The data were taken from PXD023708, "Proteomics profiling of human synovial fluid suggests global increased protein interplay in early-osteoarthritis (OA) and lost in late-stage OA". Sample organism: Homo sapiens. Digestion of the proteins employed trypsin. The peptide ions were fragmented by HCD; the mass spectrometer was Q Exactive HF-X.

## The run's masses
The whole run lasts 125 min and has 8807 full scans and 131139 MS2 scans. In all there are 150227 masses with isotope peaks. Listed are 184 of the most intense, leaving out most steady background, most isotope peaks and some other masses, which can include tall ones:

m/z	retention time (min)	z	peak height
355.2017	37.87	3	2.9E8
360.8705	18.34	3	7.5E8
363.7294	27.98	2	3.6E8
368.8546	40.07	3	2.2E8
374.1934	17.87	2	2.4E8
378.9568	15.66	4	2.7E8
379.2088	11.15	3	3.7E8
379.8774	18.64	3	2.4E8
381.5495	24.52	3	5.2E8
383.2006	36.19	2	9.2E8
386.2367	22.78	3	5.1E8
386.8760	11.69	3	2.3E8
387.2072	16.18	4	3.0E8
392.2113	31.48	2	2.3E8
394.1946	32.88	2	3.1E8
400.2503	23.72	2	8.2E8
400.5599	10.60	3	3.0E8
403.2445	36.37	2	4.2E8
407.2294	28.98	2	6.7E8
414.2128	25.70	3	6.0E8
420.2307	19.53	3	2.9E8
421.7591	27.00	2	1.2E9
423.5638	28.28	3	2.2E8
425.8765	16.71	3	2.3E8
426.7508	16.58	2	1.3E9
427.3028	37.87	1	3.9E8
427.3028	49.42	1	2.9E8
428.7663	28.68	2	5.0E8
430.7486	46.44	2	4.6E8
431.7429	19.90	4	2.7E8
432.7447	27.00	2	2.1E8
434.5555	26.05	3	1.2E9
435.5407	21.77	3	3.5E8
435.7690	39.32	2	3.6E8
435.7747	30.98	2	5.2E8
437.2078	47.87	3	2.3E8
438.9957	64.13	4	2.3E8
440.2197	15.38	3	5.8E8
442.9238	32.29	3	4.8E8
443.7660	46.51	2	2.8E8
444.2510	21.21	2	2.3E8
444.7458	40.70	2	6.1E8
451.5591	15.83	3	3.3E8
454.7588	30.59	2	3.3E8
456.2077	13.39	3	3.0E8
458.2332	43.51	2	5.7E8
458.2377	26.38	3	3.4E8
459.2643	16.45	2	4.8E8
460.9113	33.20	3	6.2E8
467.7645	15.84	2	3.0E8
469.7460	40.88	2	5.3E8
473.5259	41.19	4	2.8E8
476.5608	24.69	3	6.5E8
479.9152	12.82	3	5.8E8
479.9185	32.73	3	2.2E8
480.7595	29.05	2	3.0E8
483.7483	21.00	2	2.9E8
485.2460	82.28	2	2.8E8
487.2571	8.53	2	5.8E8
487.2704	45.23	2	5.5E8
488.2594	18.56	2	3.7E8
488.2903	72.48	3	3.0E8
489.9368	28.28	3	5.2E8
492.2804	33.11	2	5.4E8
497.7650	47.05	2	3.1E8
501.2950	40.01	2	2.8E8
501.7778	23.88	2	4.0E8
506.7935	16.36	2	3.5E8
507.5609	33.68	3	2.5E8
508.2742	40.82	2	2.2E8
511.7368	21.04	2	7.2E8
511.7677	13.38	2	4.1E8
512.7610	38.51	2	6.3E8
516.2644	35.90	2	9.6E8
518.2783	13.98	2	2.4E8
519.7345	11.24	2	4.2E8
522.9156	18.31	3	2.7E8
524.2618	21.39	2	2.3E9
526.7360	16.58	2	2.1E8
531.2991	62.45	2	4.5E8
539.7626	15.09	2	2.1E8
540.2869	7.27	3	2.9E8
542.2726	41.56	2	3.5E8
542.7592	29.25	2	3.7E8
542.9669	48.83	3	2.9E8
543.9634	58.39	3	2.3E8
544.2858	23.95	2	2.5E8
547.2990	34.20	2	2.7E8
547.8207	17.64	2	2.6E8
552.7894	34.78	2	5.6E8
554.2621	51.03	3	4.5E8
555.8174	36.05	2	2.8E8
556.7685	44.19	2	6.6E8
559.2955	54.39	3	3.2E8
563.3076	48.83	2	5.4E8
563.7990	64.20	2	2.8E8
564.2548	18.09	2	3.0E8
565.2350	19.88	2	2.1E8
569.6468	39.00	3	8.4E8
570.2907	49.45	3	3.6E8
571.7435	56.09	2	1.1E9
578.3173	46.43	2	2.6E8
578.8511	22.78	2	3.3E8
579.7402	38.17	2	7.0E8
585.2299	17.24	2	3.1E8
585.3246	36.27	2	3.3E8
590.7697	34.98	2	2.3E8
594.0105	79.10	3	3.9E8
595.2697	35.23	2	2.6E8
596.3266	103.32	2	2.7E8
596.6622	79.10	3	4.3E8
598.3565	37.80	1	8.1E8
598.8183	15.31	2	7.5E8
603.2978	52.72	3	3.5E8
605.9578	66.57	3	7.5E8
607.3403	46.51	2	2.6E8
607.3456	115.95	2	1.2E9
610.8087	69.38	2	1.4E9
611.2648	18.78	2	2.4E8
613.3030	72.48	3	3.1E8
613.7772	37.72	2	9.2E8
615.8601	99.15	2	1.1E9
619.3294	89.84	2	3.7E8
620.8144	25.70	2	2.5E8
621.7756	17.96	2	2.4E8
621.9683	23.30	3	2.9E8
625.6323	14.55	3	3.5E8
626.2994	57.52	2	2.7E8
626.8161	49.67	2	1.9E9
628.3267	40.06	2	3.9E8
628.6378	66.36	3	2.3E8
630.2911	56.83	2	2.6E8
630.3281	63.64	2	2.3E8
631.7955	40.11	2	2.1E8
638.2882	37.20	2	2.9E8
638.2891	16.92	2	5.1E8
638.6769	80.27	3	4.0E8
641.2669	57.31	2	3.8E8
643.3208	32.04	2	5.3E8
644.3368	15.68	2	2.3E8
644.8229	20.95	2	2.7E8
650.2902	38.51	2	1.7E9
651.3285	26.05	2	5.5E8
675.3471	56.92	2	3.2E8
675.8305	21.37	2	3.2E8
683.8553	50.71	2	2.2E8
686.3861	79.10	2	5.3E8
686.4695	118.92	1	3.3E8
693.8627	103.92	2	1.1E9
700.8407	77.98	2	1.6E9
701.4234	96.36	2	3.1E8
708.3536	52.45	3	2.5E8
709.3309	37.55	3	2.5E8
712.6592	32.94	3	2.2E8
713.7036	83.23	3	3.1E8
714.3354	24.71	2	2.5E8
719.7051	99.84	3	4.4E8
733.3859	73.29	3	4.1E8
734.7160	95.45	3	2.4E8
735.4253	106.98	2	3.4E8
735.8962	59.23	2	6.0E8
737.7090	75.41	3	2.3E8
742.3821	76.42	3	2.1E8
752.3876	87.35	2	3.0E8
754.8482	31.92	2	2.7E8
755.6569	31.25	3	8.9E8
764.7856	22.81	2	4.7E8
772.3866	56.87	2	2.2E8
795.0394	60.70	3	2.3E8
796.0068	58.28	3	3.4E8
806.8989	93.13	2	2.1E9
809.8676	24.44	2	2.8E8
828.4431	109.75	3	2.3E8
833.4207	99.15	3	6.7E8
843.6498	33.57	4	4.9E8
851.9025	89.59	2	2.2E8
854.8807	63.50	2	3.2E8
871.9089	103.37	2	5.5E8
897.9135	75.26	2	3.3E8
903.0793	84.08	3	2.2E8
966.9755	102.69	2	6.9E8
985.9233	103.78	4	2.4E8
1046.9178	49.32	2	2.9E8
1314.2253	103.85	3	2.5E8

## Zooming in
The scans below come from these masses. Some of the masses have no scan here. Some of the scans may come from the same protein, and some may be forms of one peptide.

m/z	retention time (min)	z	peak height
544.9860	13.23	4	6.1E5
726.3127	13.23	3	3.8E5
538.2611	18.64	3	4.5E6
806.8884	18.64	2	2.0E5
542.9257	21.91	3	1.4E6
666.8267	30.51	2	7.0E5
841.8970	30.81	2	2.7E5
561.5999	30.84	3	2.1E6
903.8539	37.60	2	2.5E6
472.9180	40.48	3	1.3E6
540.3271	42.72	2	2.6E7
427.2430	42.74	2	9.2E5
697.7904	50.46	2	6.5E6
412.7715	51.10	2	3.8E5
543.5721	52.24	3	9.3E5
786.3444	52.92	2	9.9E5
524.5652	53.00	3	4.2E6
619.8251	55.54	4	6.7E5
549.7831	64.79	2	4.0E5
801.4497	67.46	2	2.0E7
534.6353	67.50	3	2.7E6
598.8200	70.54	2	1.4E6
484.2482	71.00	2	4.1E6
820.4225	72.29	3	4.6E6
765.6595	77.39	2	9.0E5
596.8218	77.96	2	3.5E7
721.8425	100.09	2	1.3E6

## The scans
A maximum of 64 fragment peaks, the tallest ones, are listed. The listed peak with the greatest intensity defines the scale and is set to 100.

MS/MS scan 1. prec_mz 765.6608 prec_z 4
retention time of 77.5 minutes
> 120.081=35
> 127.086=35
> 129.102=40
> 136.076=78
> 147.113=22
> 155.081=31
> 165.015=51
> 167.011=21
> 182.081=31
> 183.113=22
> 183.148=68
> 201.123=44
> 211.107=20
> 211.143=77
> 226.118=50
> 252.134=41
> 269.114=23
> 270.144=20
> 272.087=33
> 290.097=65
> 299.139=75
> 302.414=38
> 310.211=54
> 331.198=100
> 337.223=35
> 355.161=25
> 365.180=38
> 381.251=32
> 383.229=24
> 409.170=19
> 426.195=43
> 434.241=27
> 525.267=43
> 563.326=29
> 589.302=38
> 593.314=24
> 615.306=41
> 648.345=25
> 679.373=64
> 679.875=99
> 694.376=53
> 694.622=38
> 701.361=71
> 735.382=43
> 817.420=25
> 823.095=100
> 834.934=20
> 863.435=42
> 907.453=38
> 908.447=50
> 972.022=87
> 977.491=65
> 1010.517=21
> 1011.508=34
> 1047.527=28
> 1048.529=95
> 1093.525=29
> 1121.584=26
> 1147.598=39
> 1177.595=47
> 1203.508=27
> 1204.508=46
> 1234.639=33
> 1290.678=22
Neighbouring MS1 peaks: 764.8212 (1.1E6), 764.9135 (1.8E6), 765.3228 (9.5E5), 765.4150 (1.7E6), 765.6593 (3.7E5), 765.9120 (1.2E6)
What each peak is: 147.113 -> y1 +K, 615.306 -> y5, 1177.595 -> y10, 589.302 -> y10 2+, 1290.678 -> y11 +L, 972.022 -> y16 2+, 648.345 -> y16 3+, 1121.584 -> y19 2+ +EAV, 823.095 -> y21 3+ +PQ, 694.376 -> y24 4+ +PPL, 129.102 -> y1-H2O, 701.361 -> y12-H2O 2+, 211.107 -> b2-H2O, 365.180 -> b4-H2O, 201.123 -> a2, 252.134 -> int(GPP), 310.211 -> int(VPL), 355.161 -> int(PQE), 381.251 -> int(AVPL), 426.195 -> int(PQEA), 525.267 -> int(PQEAV), 694.622 -> y24 4+ isotope
Best candidate: EVGPPLPQEAVPLQK[+57.0215]ELPSLQHPNEQK - 35%
Source protein: Extracellular matrix protein 1 (ECM1, Q16610), if the peptide is right

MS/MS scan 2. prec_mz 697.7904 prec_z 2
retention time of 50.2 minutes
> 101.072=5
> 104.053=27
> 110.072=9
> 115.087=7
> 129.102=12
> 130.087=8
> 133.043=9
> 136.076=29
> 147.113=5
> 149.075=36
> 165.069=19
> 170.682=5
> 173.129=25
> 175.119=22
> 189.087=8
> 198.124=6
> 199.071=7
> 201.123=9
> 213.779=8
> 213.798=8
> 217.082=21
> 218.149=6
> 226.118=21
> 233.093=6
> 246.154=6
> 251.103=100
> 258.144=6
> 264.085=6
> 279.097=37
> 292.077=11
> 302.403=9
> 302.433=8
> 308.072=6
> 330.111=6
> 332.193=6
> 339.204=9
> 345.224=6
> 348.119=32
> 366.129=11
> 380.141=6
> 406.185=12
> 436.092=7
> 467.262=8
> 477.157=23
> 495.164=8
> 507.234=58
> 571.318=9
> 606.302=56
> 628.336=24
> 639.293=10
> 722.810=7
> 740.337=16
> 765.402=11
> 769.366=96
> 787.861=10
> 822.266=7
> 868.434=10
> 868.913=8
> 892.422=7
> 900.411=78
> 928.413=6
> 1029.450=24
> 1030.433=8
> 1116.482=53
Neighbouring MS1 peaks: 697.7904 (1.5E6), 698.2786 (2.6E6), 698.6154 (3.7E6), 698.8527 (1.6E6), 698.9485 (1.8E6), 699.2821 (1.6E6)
What each peak is: 175.119 -> y1 +R, 246.154 -> y2 +A, 406.185 -> y3 +C[+57.0215], 507.234 -> y4 +T, 606.302 -> y5 +V, 769.366 -> y6 +Y, 900.411 -> y7 +M, 1029.450 -> y8 +E, 1116.482 -> y9 +S, 279.097 -> b2 +N[+0.9840]Y, 366.129 -> b3 +S, 348.119 -> b3-H2O, 477.157 -> b4-H2O, 251.103 -> a2, 173.129 -> int(VT-CO), 189.087 -> int(SE-CO), 199.071 -> int(SE-H2O), 201.123 -> int(VT), 217.082 -> int(SE), 104.053 -> M immonium, 133.043 -> C(cam) immonium, 136.076 -> Y immonium
Best candidate: N[+0.9840]YSEMYVTC[+57.0215]AR - 99%
Source protein: Regucalcin (RGN, Q15493)

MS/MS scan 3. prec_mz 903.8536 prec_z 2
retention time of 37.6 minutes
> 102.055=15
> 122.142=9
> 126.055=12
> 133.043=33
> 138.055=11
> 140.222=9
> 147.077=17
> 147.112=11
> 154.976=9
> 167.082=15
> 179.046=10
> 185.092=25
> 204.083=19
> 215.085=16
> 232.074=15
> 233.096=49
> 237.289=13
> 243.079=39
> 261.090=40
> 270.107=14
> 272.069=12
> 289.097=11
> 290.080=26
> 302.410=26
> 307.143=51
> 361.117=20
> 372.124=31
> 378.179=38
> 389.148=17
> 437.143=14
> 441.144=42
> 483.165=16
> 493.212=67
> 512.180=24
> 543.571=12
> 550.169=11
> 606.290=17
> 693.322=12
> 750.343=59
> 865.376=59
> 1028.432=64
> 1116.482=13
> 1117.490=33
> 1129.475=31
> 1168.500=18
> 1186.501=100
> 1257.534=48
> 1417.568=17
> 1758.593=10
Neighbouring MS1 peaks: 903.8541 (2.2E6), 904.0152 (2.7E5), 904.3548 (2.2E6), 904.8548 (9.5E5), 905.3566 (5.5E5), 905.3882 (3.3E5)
What each peak is: 147.112 -> y1 +K, 307.143 -> y2 +C[+57.0215], 378.179 -> y3 +A, 493.212 -> y4 +D, 606.290 -> y5 +I, 693.322 -> y6 +S, 750.343 -> y7 +G, 865.376 -> y8 +D, 1028.432 -> y9 +Y, 1129.475 -> y10 +T, 1186.501 -> y11 +G, 1257.534 -> y12 +A, 1417.568 -> y13 +C[+57.0215], 261.090 -> b2 +EM, 1168.500 -> y11-H2O, 243.079 -> b2-H2O, 372.124 -> b3-H2O, 102.055 -> a1, 233.096 -> a2, 232.074 -> int(C[+57.0215]A), 272.069 -> int(EC[+57.0215]-H2O), 289.097 -> int(C[+57.0215]AG), 290.080 -> int(EC[+57.0215]), 361.117 -> int(EC[+57.0215]A), 133.043 -> C(cam) immonium
Best candidate: EMEC[+57.0215]AGTYDGSIDAC[+57.0215]K - 99%
Source protein: Complement factor I (CFI, P05156)

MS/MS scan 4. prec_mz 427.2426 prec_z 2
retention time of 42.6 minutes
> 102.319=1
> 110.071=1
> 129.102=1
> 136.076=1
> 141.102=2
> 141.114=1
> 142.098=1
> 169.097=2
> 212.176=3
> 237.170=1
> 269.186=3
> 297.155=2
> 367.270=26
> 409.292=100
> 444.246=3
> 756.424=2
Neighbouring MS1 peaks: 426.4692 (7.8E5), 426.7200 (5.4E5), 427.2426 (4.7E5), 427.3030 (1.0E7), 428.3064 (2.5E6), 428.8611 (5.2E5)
What each peak is: 444.246 -> y4, 756.424 -> y7 +AQL, 169.097 -> b2 +PA, 297.155 -> b3 +Q, 129.102 -> y1-H2O, 141.102 -> a2
Best candidate: PAQLPAEK - 85%
Source protein: Extracellular matrix protein 1 (ECM1, Q16610)

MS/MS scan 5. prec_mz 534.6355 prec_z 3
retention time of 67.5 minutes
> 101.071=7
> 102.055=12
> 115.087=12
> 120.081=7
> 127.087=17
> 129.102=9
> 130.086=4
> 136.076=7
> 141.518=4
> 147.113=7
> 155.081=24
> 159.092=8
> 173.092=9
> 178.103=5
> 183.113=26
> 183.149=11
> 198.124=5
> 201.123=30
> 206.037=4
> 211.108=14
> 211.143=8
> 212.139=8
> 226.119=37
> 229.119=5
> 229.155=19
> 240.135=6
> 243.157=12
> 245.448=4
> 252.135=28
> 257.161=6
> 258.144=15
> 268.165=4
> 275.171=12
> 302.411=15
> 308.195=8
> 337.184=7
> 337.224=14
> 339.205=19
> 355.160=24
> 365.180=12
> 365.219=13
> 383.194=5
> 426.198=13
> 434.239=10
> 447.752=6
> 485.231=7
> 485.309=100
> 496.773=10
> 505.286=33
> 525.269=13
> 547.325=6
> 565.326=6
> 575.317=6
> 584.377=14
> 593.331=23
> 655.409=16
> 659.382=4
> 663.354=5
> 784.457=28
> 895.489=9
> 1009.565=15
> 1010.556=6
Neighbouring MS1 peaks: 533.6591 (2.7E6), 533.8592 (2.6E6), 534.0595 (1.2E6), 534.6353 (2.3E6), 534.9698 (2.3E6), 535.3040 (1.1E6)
What each peak is: 147.113 -> y1 +K, 275.171 -> y2 +Q, 485.309 -> y4 +PL, 243.157 -> y4 2+, 584.377 -> y5 +V, 655.409 -> y6 +A, 784.457 -> y7 +E, 1009.565 -> y9 +PQ, 505.286 -> y9 2+, 229.119 -> b2 +EV, 383.194 -> b4 +GP, 593.331 -> b6 +PL, 129.102 -> y1-H2O, 130.086 -> y1-NH3, 257.161 -> y2-H2O, 895.489 -> y8-NH3, 447.752 -> y8-H2O 2+, 496.773 -> y9-NH3 2+, 211.108 -> b2-H2O, 365.180 -> b4-H2O, 575.317 -> b6-H2O, 102.055 -> a1, 201.123 -> a2, 258.144 -> a3, 127.087 -> int(GP-CO), 155.081 -> int(GP), 183.149 -> int(PL-CO), 198.124 -> int(PQ-CO), 211.143 -> int(PL), 226.119 -> int(PQ), 252.135 -> int(GPP), 268.165 -> int(AVP), 308.195 -> int(PPL), 339.205 -> int(LPQ), 355.160 -> int(PQE), 365.219 -> int(GPPL), 426.198 -> int(PQEA), 525.269 -> int(PQEAV), 101.071 -> Q immonium
Best candidate: EVGPPLPQEAVPLQK - 99%
Source protein: Extracellular matrix protein 1 (ECM1, Q16610)

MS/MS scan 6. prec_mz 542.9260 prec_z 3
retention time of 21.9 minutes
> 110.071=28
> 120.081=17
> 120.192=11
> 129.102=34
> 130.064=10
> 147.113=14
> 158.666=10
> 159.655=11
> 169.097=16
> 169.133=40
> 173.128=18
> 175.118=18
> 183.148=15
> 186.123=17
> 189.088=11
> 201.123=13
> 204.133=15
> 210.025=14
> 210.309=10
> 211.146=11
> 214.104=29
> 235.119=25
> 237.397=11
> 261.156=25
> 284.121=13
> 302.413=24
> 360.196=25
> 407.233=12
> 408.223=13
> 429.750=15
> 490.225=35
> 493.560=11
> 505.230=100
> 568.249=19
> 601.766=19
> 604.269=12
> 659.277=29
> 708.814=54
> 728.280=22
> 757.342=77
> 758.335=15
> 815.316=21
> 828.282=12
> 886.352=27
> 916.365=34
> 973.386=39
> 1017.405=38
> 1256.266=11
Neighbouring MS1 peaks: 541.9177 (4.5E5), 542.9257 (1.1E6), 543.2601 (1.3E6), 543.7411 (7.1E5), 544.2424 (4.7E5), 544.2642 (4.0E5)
What each peak is: 147.113 -> y1 +K, 204.133 -> y2 +G, 261.156 -> y3 +G, 408.223 -> y4 +F, 568.249 -> y5 +C[+57.0215], 728.280 -> y6 +C[+57.0215], 815.316 -> y7 +S, 916.365 -> y8 +T, 1017.405 -> y9 +T, 601.766 -> y10 2+ +K[+57.0215], 659.277 -> y11 2+ +D, 708.814 -> y12 2+ +V, 757.342 -> y13 2+ +P, 505.230 -> y13 3+, 211.146 -> b2 +LP, 129.102 -> y1-H2O, 186.123 -> y2-H2O, 407.233 -> b4-H2O, 183.148 -> a2, 120.081 -> F immonium
Best candidate: LPVDK[+57.0215]TTSC[+57.0215]C[+57.0215]FGGK - 75%
Source protein: Regucalcin (RGN, Q15493), if the peptide is right

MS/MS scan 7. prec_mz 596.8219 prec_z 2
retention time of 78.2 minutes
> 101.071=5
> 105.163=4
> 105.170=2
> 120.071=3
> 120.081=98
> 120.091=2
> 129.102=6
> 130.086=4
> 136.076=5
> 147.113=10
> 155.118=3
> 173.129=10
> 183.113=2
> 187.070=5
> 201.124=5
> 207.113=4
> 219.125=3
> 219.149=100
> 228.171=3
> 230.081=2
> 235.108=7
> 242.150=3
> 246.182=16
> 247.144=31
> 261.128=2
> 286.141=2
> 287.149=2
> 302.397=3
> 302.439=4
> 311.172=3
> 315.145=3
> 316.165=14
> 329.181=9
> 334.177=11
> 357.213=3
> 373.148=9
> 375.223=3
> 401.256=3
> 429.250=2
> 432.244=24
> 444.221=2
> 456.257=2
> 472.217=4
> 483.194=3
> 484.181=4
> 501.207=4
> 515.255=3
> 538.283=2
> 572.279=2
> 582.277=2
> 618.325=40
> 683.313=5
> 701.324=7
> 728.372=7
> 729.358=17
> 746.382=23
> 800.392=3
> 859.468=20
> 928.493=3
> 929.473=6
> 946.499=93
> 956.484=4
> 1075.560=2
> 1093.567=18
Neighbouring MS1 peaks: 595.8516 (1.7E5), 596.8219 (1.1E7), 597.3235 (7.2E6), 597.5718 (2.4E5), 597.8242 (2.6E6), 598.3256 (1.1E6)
What each peak is: 147.113 -> y1 +K, 246.182 -> y2 +V, 375.223 -> y3 +E, 432.244 -> y4 +G, 618.325 -> y5 +W, 746.382 -> y6 +Q, 859.468 -> y7 +L, 946.499 -> y8 +S, 1093.567 -> y9 +F, 247.144 -> b2 +VF, 334.177 -> b3 +S, 129.102 -> y1-H2O, 130.086 -> y1-NH3, 228.171 -> y2-H2O, 357.213 -> y3-H2O, 728.372 -> y6-H2O, 729.358 -> y6-NH3, 928.493 -> y8-H2O, 929.473 -> y8-NH3, 1075.560 -> y9-H2O, 538.283 -> y9-H2O 2+, 316.165 -> b3-H2O, 429.250 -> b4-H2O, 219.149 -> a2, 173.129 -> int(SL-CO), 183.113 -> int(SL-H2O), 187.070 -> int(GE), 201.124 -> int(SL), 207.113 -> int(FS-CO), 235.108 -> int(FS), 242.150 -> int(LQ), 286.141 -> int(GEV), 287.149 -> int(QW-CO), 311.172 -> int(SLQ-H2O), 315.145 -> int(QW), 329.181 -> int(SLQ), 373.148 -> int(WGE), 472.217 -> int(WGEV), 501.207 -> int(QWGE), 101.071 -> Q immonium, 120.081 -> F immonium
Best candidate: VFSLQWGEVK - 99%
Source protein: Complement factor I (CFI, P05156)

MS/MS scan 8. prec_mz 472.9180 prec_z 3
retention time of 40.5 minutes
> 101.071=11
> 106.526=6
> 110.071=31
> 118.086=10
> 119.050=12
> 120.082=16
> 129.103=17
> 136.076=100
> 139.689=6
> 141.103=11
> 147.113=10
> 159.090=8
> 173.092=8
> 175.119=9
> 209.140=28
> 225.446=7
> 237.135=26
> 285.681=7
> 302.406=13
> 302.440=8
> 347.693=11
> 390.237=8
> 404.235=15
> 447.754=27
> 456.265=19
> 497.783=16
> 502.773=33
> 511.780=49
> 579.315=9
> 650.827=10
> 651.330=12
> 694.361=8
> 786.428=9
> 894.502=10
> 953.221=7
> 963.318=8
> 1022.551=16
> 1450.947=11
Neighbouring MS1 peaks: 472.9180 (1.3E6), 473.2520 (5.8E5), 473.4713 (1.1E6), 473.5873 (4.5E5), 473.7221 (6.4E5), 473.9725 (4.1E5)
What each peak is: 118.086 -> y1 +V, 237.135 -> b2 +HV, 347.693 -> b6 2+, 404.235 -> b7 2+ +I, 894.502 -> b8 +S, 447.754 -> b8 2+, 1022.551 -> b9 +Q, 511.780 -> b9 2+, 502.773 -> b9-H2O 2+, 209.140 -> a2, 101.071 -> Q immonium, 110.071 -> H immonium, 120.082 -> F immonium, 136.076 -> Y immonium
Best candidate: HVGRPFISQYNV - 99%
Source protein: Complement factor I (CFI, P05156)

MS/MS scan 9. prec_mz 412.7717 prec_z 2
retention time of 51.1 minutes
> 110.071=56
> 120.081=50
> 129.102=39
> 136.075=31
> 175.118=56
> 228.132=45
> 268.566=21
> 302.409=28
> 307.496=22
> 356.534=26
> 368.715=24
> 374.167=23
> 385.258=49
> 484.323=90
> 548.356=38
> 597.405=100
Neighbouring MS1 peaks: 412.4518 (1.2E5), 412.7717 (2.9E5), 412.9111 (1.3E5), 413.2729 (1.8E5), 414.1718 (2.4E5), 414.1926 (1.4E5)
What each peak is: 175.118 -> y1 +R, 385.258 -> y3 +IP, 484.323 -> y4 +V, 597.405 -> y5 +L, 228.132 -> b3 +GGI
Best candidate: GGILVIPR - 80%
Source protein: C-type lectin domain family 3 member A (CLEC3A, O75596), if the peptide is right

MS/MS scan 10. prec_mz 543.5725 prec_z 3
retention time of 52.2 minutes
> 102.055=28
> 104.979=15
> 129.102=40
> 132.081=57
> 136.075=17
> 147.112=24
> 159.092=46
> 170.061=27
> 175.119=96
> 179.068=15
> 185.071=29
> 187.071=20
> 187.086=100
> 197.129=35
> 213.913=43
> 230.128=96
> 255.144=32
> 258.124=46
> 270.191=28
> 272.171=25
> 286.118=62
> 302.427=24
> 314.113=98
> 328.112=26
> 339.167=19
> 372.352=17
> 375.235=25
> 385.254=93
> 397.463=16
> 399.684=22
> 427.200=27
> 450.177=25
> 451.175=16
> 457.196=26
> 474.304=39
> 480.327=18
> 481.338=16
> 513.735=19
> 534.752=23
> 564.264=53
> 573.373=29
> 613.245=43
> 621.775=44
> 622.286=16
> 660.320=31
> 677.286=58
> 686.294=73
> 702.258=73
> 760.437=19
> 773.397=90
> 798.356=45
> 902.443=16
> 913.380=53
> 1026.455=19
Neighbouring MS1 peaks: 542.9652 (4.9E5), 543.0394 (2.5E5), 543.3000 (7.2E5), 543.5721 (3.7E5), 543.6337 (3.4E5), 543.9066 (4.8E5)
What each peak is: 175.119 -> y1 +R, 450.177 -> y3 +C[+57.0215]D, 613.245 -> y4 +Y, 798.356 -> y5 +K[+57.0215], 399.684 -> y5 2+, 913.380 -> y6 +D, 457.196 -> y6 2+, 1026.455 -> y7 +L, 513.735 -> y7 2+, 564.264 -> y8 2+ +T, 621.775 -> y9 2+ +D, 686.294 -> y10 2+ +E, 258.124 -> b2 +AW, 677.286 -> y10-H2O 2+, 230.128 -> a2, 102.055 -> E immonium, 136.075 -> Y immonium, 159.092 -> W immonium
Best candidate: AWEDTLDK[+57.0215]YC[+57.0215]DR - 90%
Source protein: Extracellular matrix protein 1 (ECM1, Q16610)

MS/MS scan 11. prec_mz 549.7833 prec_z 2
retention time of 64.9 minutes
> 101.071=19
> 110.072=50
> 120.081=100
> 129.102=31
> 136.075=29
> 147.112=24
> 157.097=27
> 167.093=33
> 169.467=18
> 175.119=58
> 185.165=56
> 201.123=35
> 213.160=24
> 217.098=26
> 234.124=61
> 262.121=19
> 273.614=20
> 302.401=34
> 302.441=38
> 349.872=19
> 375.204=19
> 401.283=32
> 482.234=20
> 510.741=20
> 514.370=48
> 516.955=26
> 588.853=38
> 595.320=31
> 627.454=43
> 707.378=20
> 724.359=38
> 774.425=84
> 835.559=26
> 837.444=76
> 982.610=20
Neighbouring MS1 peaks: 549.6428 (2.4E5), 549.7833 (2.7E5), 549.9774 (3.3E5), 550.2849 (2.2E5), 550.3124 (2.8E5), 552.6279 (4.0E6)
What each peak is: 175.119 -> y1 +R, 482.234 -> y4 +GYS, 595.320 -> y5 +I, 724.359 -> y6 +E, 837.444 -> y7 +L, 262.121 -> b2 +NF, 375.204 -> b3 +L, 234.124 -> a2, 120.081 -> F immonium, 136.075 -> Y immonium
Best candidate: NFLEIGYSR - 99%
Source protein: Extracellular matrix protein 1 (ECM1, Q16610)

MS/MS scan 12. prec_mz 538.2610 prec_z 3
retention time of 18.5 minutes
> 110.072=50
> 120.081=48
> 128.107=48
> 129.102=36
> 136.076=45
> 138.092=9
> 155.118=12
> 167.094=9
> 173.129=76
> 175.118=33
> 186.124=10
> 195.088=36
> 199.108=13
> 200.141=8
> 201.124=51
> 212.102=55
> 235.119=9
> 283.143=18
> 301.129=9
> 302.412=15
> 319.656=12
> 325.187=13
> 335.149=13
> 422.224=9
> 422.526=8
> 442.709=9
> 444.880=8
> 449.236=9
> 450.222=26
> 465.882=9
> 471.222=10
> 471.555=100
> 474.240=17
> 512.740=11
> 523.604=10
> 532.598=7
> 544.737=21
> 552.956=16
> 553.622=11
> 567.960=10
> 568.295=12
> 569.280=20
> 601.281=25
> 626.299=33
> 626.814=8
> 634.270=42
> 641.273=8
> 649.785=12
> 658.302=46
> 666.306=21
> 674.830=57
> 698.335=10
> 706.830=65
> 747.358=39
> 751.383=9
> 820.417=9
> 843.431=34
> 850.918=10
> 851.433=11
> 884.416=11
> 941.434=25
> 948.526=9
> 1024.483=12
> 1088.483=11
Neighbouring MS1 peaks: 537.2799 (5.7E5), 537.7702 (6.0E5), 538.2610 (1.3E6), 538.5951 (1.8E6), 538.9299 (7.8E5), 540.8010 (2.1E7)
What each peak is: 175.118 -> y1 +R, 474.240 -> y4 +GNQ, 634.270 -> y5 +C[+57.0215], 747.358 -> y6 +L, 884.416 -> y7 +H, 442.709 -> y7 2+, 941.434 -> y8 +G, 471.222 -> y8 2+, 1088.483 -> y9 +M[+15.9949], 544.737 -> y9 2+, 601.281 -> y10 2+ +L, 658.302 -> y11 2+ +N, 706.830 -> y12 2+ +P, 471.555 -> y12 3+, 201.124 -> b2 +VT, 512.740 -> y9-CH4SO 2+, 569.280 -> y10-CH4SO 2+, 626.299 -> y11-CH4SO 2+, 649.785 -> y11-NH3 2+, 674.830 -> y12-CH4SO 2+, 173.129 -> a2, 325.187 -> int(PNL), 666.306 -> int(PNLM[+15.9949]GH), 110.072 -> H immonium
Best candidate: VTPNLM[+15.9949]GHLC[+57.0215]GNQR - 99%
Source protein: Extracellular matrix protein 1 (ECM1, Q16610)

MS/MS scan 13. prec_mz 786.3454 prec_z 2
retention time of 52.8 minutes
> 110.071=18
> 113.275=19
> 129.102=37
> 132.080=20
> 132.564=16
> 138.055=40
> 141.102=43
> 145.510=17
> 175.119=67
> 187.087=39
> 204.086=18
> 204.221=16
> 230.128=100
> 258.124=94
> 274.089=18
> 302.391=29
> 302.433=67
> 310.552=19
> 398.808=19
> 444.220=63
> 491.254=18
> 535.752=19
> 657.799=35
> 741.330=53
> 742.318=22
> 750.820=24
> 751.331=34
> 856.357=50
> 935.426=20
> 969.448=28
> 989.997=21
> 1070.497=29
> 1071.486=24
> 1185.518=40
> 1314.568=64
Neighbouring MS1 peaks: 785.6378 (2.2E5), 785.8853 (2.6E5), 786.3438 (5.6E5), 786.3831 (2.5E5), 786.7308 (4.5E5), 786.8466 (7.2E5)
Relative to scan 10, this peptide measures about 57.02 Da lighter. The peaks in common include that scan's b2 and y1. Moved by the same mass, divided by the ion's charge: scan 10's y5 to 741.330, y6 to 856.357, y7 to 969.448, y8 2+ to 535.752.
What each peak is: 175.119 -> y1 +R, 741.330 -> y5, 856.357 -> y6 +D, 969.448 -> y7 +L, 1070.497 -> y8 +T, 535.752 -> y8 2+, 1185.518 -> y9 +D, 1314.568 -> y10 +E, 750.820 -> y11 2+ +W, 258.124 -> b2 +AW, 742.318 -> y11-NH3 2+, 230.128 -> a2
Best candidate: AWEDTLDKYC[+57.0215]DR - 99%
Source protein: Extracellular matrix protein 1 (ECM1, Q16610)

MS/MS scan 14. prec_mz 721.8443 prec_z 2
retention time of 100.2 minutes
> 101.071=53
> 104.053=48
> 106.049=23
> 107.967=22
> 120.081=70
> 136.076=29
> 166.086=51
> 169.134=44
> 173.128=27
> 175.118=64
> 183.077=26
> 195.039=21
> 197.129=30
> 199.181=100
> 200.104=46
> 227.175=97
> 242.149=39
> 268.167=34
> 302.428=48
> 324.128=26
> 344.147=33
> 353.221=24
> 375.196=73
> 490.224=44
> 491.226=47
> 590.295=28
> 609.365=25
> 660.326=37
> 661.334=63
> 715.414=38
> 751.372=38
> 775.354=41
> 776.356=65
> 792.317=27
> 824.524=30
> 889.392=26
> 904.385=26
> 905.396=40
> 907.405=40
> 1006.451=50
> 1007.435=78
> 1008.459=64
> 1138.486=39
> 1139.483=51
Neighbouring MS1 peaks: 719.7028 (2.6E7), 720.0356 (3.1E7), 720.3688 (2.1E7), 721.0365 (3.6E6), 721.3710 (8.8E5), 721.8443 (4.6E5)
What each peak is: no assignments
Best candidate: unassigned

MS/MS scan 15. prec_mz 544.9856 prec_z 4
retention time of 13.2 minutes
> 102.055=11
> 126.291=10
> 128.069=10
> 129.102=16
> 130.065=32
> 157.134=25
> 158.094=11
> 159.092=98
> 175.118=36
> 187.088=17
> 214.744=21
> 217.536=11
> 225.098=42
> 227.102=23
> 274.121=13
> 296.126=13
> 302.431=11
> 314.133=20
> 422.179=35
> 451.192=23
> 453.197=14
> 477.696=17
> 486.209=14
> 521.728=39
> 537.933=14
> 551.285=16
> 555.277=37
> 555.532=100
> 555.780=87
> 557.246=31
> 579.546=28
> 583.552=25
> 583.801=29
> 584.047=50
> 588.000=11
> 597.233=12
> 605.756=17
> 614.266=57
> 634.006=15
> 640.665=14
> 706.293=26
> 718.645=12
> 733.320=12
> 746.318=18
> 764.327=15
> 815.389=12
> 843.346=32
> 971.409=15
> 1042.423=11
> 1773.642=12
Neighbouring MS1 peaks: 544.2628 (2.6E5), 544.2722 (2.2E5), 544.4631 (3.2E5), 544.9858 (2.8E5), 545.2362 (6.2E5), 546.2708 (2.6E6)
What each peak is: 175.118 -> y1 +R, 706.293 -> y5, 843.346 -> y6 +H, 422.179 -> y6 2+, 971.409 -> y7 +Q, 486.209 -> y7 2+, 521.728 -> y8 2+ +A, 557.246 -> y9 2+ +A, 614.266 -> y10 2+ +N, 225.098 -> b2 +SH, 451.192 -> b4 +PE, 764.327 -> b7 +PES, 158.094 -> y1-NH3, 477.696 -> y7-NH3 2+, 605.756 -> y10-NH3 2+, 227.102 -> int(PE), 296.126 -> int(PES-H2O), 314.133 -> int(PES), 453.197 -> int(PEPE), 102.055 -> E immonium, 159.092 -> W immonium
Best candidate: SHPEPESWNAAQHC[+57.0215]QQDR - 99%
Source protein: Extracellular matrix protein 1 (ECM1, Q16610)

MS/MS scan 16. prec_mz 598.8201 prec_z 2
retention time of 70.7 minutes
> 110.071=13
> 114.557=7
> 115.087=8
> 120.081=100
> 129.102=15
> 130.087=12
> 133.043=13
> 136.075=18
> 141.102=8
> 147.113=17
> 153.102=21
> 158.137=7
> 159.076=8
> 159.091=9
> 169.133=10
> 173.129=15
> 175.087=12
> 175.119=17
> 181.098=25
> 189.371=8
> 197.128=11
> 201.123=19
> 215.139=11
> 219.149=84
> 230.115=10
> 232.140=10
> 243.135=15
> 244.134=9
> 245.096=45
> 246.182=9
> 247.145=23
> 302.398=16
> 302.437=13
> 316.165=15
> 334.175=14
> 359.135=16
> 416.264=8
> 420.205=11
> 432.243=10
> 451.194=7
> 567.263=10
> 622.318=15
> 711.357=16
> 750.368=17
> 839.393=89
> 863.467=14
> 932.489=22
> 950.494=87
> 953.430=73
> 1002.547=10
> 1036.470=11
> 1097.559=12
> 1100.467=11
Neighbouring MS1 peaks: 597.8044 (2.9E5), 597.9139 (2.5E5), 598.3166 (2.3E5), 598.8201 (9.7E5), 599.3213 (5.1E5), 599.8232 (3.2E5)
Relative to scan 7, this peptide measures about 4.00 Da heavier. The peaks in common include that scan's b2, b3, y1, y2 and y4. Moved by the same mass: that scan's y5 to 622.318, y6 to 750.368, y7 to 863.467, y8 to 950.494, y9 to 1097.559.
What each peak is: 147.113 -> y1 +K, 246.182 -> y2 +V, 432.243 -> y4 +GE, 622.318 -> y5 +W[+3.9949], 750.368 -> y6 +Q, 863.467 -> y7 +L, 950.494 -> y8 +S, 1097.559 -> y9 +F, 247.145 -> b2 +VF, 334.175 -> b3 +S, 129.102 -> y1-H2O, 130.087 -> y1-NH3, 932.489 -> y8-H2O, 316.165 -> b3-H2O, 219.149 -> a2, 173.129 -> int(SL-CO), 201.123 -> int(SL), 120.081 -> F immonium, 159.091 -> W immonium
Best candidate: VFSLQW[+3.9949]GEVK - 90%
Source protein: Complement factor I (CFI, P05156)

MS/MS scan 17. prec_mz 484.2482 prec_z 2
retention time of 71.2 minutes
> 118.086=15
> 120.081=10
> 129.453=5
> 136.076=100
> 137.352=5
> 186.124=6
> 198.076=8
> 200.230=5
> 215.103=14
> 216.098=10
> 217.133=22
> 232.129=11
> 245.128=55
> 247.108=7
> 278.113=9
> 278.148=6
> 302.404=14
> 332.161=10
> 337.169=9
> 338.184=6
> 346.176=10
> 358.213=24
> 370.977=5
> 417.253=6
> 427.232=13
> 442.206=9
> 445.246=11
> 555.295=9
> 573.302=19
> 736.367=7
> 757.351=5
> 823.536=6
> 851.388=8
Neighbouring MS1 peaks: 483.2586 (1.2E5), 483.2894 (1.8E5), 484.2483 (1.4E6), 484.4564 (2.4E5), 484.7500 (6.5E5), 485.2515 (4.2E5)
Compared with scan 8, this peptide measures about 449.25 Da lighter. The peaks in common include scan 8's y1. Moved by the same mass: that scan's b8 to 445.246 (b4 here), b9 to 573.302 (b5 here).
What each peak is: 118.086 -> y1 +V, 232.129 -> y2 +N, 245.128 -> b2 +PF, 358.213 -> b3 +I, 445.246 -> b4 +S, 573.302 -> b5 +Q, 736.367 -> b6 +Y, 215.103 -> y2-NH3, 427.232 -> b4-H2O, 555.295 -> b5-H2O, 217.133 -> a2, 216.098 -> int(SQ), 278.113 -> int(YN), 120.081 -> F immonium, 136.076 -> Y immonium
Best candidate: PFISQYNV - 99%
Source protein: Complement factor I (CFI, P05156)

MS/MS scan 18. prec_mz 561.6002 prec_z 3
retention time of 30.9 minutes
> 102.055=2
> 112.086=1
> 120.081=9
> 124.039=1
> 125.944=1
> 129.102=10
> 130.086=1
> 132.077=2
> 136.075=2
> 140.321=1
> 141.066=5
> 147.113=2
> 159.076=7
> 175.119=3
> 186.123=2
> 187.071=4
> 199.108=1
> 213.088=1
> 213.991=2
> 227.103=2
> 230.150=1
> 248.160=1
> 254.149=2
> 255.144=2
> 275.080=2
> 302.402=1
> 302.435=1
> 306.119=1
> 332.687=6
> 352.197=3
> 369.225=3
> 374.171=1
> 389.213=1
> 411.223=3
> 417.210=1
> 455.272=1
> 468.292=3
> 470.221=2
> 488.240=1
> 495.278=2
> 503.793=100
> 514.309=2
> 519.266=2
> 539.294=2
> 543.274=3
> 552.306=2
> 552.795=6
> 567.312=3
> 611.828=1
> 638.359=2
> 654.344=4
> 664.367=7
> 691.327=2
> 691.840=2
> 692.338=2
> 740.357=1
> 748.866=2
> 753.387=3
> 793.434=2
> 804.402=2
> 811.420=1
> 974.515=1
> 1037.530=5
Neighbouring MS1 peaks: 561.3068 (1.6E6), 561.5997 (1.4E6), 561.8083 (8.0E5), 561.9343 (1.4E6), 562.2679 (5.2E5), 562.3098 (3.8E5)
What each peak is: 147.113 -> y1 +K, 248.160 -> y2 +T, 411.223 -> y3 +Y, 567.312 -> y5 +GV, 664.367 -> y6 +P, 332.687 -> y6 2+, 1037.530 -> y9 +PEF, 519.266 -> y9 2+, 611.828 -> y11 2+ +GK, 691.840 -> y12 2+ +C[+57.0215], 748.866 -> y13 2+ +N, 187.071 -> b2 +GE, 129.102 -> y1-H2O, 130.086 -> y1-NH3, 230.150 -> y2-H2O, 793.434 -> y7-H2O, 740.357 -> y13-NH3 2+, 159.076 -> a2, 254.149 -> int(PGV), 374.171 -> int(PEF), 417.210 -> int(PGVY), 102.055 -> E immonium, 120.081 -> F immonium, 136.075 -> Y immonium, 692.338 -> y12 2+ isotope
Best candidate: GENC[+57.0215]GKPEFPGVYTK - 99%
Source protein: Complement factor I (CFI, P05156)

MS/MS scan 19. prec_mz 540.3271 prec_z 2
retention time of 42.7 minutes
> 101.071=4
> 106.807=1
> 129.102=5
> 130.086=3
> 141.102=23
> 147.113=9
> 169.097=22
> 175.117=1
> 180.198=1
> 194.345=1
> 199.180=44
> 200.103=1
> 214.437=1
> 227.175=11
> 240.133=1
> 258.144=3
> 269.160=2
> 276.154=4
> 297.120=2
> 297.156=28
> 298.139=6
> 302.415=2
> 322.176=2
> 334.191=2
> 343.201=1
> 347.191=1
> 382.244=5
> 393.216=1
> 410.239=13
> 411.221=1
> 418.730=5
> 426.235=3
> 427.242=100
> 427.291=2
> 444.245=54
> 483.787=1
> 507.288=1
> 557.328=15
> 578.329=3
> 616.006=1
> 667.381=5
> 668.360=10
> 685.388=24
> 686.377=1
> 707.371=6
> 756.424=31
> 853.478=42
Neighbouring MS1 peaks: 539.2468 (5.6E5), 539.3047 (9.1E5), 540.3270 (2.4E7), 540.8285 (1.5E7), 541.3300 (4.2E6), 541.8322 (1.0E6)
What each peak is: 147.113 -> y1 +K, 276.154 -> y2 +E, 347.191 -> y3 +A, 444.245 -> y4 +P, 557.328 -> y5 +L, 685.388 -> y6 +Q, 343.201 -> y6 2+, 756.424 -> y7 +A, 853.478 -> y8 +P, 427.242 -> y8 2+, 483.787 -> y9 2+ +L, 227.175 -> b2 +LL, 129.102 -> y1-H2O, 130.086 -> y1-NH3, 258.144 -> y2-H2O, 426.235 -> y4-H2O, 667.381 -> y6-H2O, 668.360 -> y6-NH3, 334.191 -> y6-H2O 2+, 418.730 -> y8-NH3 2+, 199.180 -> a2, 141.102 -> int(PA-CO), 169.097 -> int(PA), 200.103 -> int(AQ), 297.156 -> int(PAQ), 298.139 -> int(PAE), 410.239 -> int(LPAQ), 411.221 -> int(LPAE), 507.288 -> int(PAQLP), 578.329 -> int(PAQLPA), 101.071 -> Q immonium
Best candidate: LLPAQLPAEK - 99%
Source protein: Extracellular matrix protein 1 (ECM1, Q16610)

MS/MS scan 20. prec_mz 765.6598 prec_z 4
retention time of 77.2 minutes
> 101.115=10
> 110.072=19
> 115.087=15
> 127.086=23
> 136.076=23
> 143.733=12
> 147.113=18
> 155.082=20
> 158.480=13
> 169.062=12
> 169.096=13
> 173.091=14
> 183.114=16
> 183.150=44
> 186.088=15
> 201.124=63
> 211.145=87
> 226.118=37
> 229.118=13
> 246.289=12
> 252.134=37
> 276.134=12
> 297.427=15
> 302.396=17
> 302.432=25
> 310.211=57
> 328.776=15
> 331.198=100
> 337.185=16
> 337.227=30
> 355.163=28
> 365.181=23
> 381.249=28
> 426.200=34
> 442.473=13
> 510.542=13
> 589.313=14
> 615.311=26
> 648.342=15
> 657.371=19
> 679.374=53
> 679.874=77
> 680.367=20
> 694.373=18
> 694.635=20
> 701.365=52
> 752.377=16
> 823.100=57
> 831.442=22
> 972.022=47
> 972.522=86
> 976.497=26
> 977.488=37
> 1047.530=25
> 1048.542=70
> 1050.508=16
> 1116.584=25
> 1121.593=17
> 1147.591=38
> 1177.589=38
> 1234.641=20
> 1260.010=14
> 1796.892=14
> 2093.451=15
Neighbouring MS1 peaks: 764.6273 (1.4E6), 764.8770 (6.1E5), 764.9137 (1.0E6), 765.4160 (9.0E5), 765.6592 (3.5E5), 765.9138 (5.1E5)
What each peak is: 147.113 -> y1 +K, 615.311 -> y5, 752.377 -> y6 +H, 1177.589 -> y10, 589.313 -> y10 2+, 972.022 -> y16 2+, 648.342 -> y16 3+, 1121.593 -> y19 2+ +EAV, 823.100 -> y21 3+ +PQ, 694.373 -> y24 4+ +PPL, 229.118 -> b2 +EV, 976.497 -> y8-NH3, 701.365 -> y12-H2O 2+, 1048.542 -> y18-NH3 2+, 365.181 -> b4-H2O, 201.124 -> a2, 252.134 -> int(GPP), 310.211 -> int(VPL), 355.163 -> int(PQE), 381.249 -> int(AVPL), 426.200 -> int(PQEA), 110.072 -> H immonium, 972.522 -> y16 2+ isotope
Best candidate: EVGPPLPQEAVPLQK[+57.0215]ELPSLQHPNEQK - 35%
Source protein: Extracellular matrix protein 1 (ECM1, Q16610), if the peptide is right

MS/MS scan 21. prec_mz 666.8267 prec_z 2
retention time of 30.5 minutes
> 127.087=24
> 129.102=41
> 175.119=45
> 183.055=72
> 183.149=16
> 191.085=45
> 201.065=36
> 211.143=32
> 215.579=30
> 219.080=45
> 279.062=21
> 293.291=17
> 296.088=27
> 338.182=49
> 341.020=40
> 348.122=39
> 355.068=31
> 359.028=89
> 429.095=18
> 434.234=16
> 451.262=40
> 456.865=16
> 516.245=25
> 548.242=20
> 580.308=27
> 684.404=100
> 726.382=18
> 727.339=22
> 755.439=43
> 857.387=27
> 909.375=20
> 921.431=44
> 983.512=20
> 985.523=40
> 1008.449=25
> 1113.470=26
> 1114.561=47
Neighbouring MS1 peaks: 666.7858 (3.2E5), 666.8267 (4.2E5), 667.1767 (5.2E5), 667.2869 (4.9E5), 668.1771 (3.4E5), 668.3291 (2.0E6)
What each peak is: 175.119 -> y1 +R, 684.404 -> y6, 755.439 -> y7 +A, 985.523 -> y9 +ET, 1114.561 -> y10 +E, 219.080 -> b2 +M[+15.9949]A, 348.122 -> b3 +E, 201.065 -> b2-H2O, 191.085 -> a2
Best candidate: M[+15.9949]AEETAPAVLER - 80%
Source protein: Regucalcin (RGN, Q15493), if the peptide is right

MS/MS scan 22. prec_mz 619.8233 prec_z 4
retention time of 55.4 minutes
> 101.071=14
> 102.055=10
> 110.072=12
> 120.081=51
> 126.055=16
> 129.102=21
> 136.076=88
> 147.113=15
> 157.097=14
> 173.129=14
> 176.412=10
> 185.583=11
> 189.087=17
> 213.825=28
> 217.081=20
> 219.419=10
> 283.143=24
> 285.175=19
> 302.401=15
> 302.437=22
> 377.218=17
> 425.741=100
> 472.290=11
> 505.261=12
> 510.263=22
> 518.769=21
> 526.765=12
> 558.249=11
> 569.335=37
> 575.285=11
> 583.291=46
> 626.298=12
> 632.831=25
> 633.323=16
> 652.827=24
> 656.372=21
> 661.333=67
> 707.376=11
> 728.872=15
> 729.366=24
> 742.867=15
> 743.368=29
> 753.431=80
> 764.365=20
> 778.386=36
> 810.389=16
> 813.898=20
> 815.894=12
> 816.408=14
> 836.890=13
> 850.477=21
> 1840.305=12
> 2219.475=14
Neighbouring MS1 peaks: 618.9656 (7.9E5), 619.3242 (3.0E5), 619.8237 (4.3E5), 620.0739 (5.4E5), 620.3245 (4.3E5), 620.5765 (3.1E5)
What each peak is: 472.290 -> y4, 569.335 -> y5 +P, 285.175 -> y5 2+, 656.372 -> y6 +S, 753.431 -> y7 +P, 377.218 -> y7 2+, 850.477 -> y8 +P, 425.741 -> y8 2+, 518.769 -> b8 2+, 583.291 -> b9 2+ +E, 632.831 -> b10 2+ +V, 661.333 -> b11 2+ +G, 742.867 -> b12 2+ +Y, 778.386 -> b13 2+ +A, 813.898 -> b14 2+ +A, 575.285 -> b15 3+ +P, 510.263 -> b8-NH3 2+, 652.827 -> b11-NH3 2+, 101.071 -> a1, 129.102 -> int(VG-CO), 157.097 -> int(VG), 102.055 -> E immonium, 110.072 -> H immonium, 120.081 -> F immonium, 136.076 -> Y immonium
Best candidate: QLRPEHFQEVGYAAPPSPPLSR - 99%
Source protein: Extracellular matrix protein 1 (ECM1, Q16610)

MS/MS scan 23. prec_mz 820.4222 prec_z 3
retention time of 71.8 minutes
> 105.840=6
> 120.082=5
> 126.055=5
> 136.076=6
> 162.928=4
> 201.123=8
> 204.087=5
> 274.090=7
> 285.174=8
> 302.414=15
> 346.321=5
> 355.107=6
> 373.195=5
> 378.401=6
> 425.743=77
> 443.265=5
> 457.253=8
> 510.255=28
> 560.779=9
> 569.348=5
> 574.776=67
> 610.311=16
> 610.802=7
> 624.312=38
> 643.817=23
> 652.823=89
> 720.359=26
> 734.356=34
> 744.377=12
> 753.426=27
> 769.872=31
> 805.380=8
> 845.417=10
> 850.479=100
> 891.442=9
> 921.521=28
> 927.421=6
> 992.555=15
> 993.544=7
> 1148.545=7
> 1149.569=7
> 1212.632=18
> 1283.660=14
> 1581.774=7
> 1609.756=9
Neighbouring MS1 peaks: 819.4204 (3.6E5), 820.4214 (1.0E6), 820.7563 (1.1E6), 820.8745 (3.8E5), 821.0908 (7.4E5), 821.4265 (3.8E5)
Against scan 22, this peptide measures about 17.02 Da lighter. The peaks in common include scan 22's y5, y5 2+, y7, y8 and y8 2+. Shifted by that mass, divided by the ion's charge: scan 22's b8 2+ to 510.255, b9 2+ to 574.776, b10 2+ to 624.312, b11 2+ to 652.823, b12 2+ to 734.356.
What each peak is: 569.348 -> y5, 285.174 -> y5 2+, 753.426 -> y7 +PS, 850.479 -> y8 +P, 425.743 -> y8 2+, 921.521 -> y9 +A, 992.555 -> y10 +A, 1212.632 -> y12 +GY, 744.377 -> b6, 891.442 -> b7 +F, 510.255 -> b8 2+ +Q, 1148.545 -> b9 +E, 574.776 -> b9 2+, 624.312 -> b10 2+ +V, 652.823 -> b11 2+ +G, 734.356 -> b12 2+ +Y, 769.872 -> b13 2+ +A, 1609.756 -> b14 +A, 805.380 -> b14 2+, 643.817 -> b11-H2O 2+, 845.417 -> b15-NH3 2+, 1581.774 -> a14, 201.123 -> int(LS), 120.082 -> F immonium, 136.076 -> Y immonium
Best candidate: [-17.0265]-QLRPEHFQEVGYAAPPSPPLSR - 99%
Source protein: Extracellular matrix protein 1 (ECM1, Q16610)

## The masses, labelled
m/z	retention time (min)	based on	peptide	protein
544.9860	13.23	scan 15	SHPEPESWNAAQHC[+57.0215]QQDR	ECM1
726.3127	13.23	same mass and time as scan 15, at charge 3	SHPEPESWNAAQHC[+57.0215]QQDR	ECM1
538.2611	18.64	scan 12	VTPNLM[+15.9949]GHLC[+57.0215]GNQR	ECM1
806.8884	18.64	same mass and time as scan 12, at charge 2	VTPNLM[+15.9949]GHLC[+57.0215]GNQR	ECM1
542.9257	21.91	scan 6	LPVDK[+57.0215]TTSC[+57.0215]C[+57.0215]FGGK (uncertain)	RGN, if the peptide is right
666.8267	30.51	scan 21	M[+15.9949]AEETAPAVLER (uncertain)	RGN, if the peptide is right
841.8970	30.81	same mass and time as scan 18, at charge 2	GENC[+57.0215]GKPEFPGVYTK	CFI
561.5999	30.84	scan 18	GENC[+57.0215]GKPEFPGVYTK	CFI
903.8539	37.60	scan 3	EMEC[+57.0215]AGTYDGSIDAC[+57.0215]K	CFI
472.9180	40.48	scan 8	HVGRPFISQYNV	CFI
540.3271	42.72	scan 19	LLPAQLPAEK	ECM1
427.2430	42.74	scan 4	PAQLPAEK	ECM1
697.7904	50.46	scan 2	N[+0.9840]YSEMYVTC[+57.0215]AR	RGN
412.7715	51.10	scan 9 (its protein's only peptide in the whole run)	GGILVIPR (uncertain)	CLEC3A, if the peptide is right (rests on one peptide)
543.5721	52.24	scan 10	AWEDTLDK[+57.0215]YC[+57.0215]DR	ECM1
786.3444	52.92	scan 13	AWEDTLDKYC[+57.0215]DR	ECM1
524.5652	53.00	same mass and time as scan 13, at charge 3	AWEDTLDKYC[+57.0215]DR	ECM1
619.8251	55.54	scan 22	QLRPEHFQEVGYAAPPSPPLSR	ECM1
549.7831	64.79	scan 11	NFLEIGYSR	ECM1
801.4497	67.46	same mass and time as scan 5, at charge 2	EVGPPLPQEAVPLQK	ECM1
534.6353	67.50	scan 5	EVGPPLPQEAVPLQK	ECM1
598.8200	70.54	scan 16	VFSLQW[+3.9949]GEVK	CFI
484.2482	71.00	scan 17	PFISQYNV	CFI
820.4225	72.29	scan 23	[-17.0265]-QLRPEHFQEVGYAAPPSPPLSR	ECM1
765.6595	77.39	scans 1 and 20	EVGPPLPQEAVPLQK[+57.0215]ELPSLQHPNEQK (only a guess)	ECM1, if the peptide is right
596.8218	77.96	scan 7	VFSLQWGEVK	CFI
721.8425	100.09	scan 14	unlabelled	-

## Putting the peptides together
- Scans 3, 7, 8, 16, 17 and 18: 5 peptides of Complement factor I (CFI, P05156). These scans cover residues 481-490, 507-522, 547-561 and 572-583 of its 583 residues.
- Scans 4, 5, 10, 11, 12, 13, 15, 19, 22 and 23: 8 peptides of Extracellular matrix protein 1 (ECM1, Q16610). These scans cover residues 32-53, 91-115, 138-155, 211-219, 361-372 and 417-430 of its 540 residues. Scans 1 and 20 may belong here too.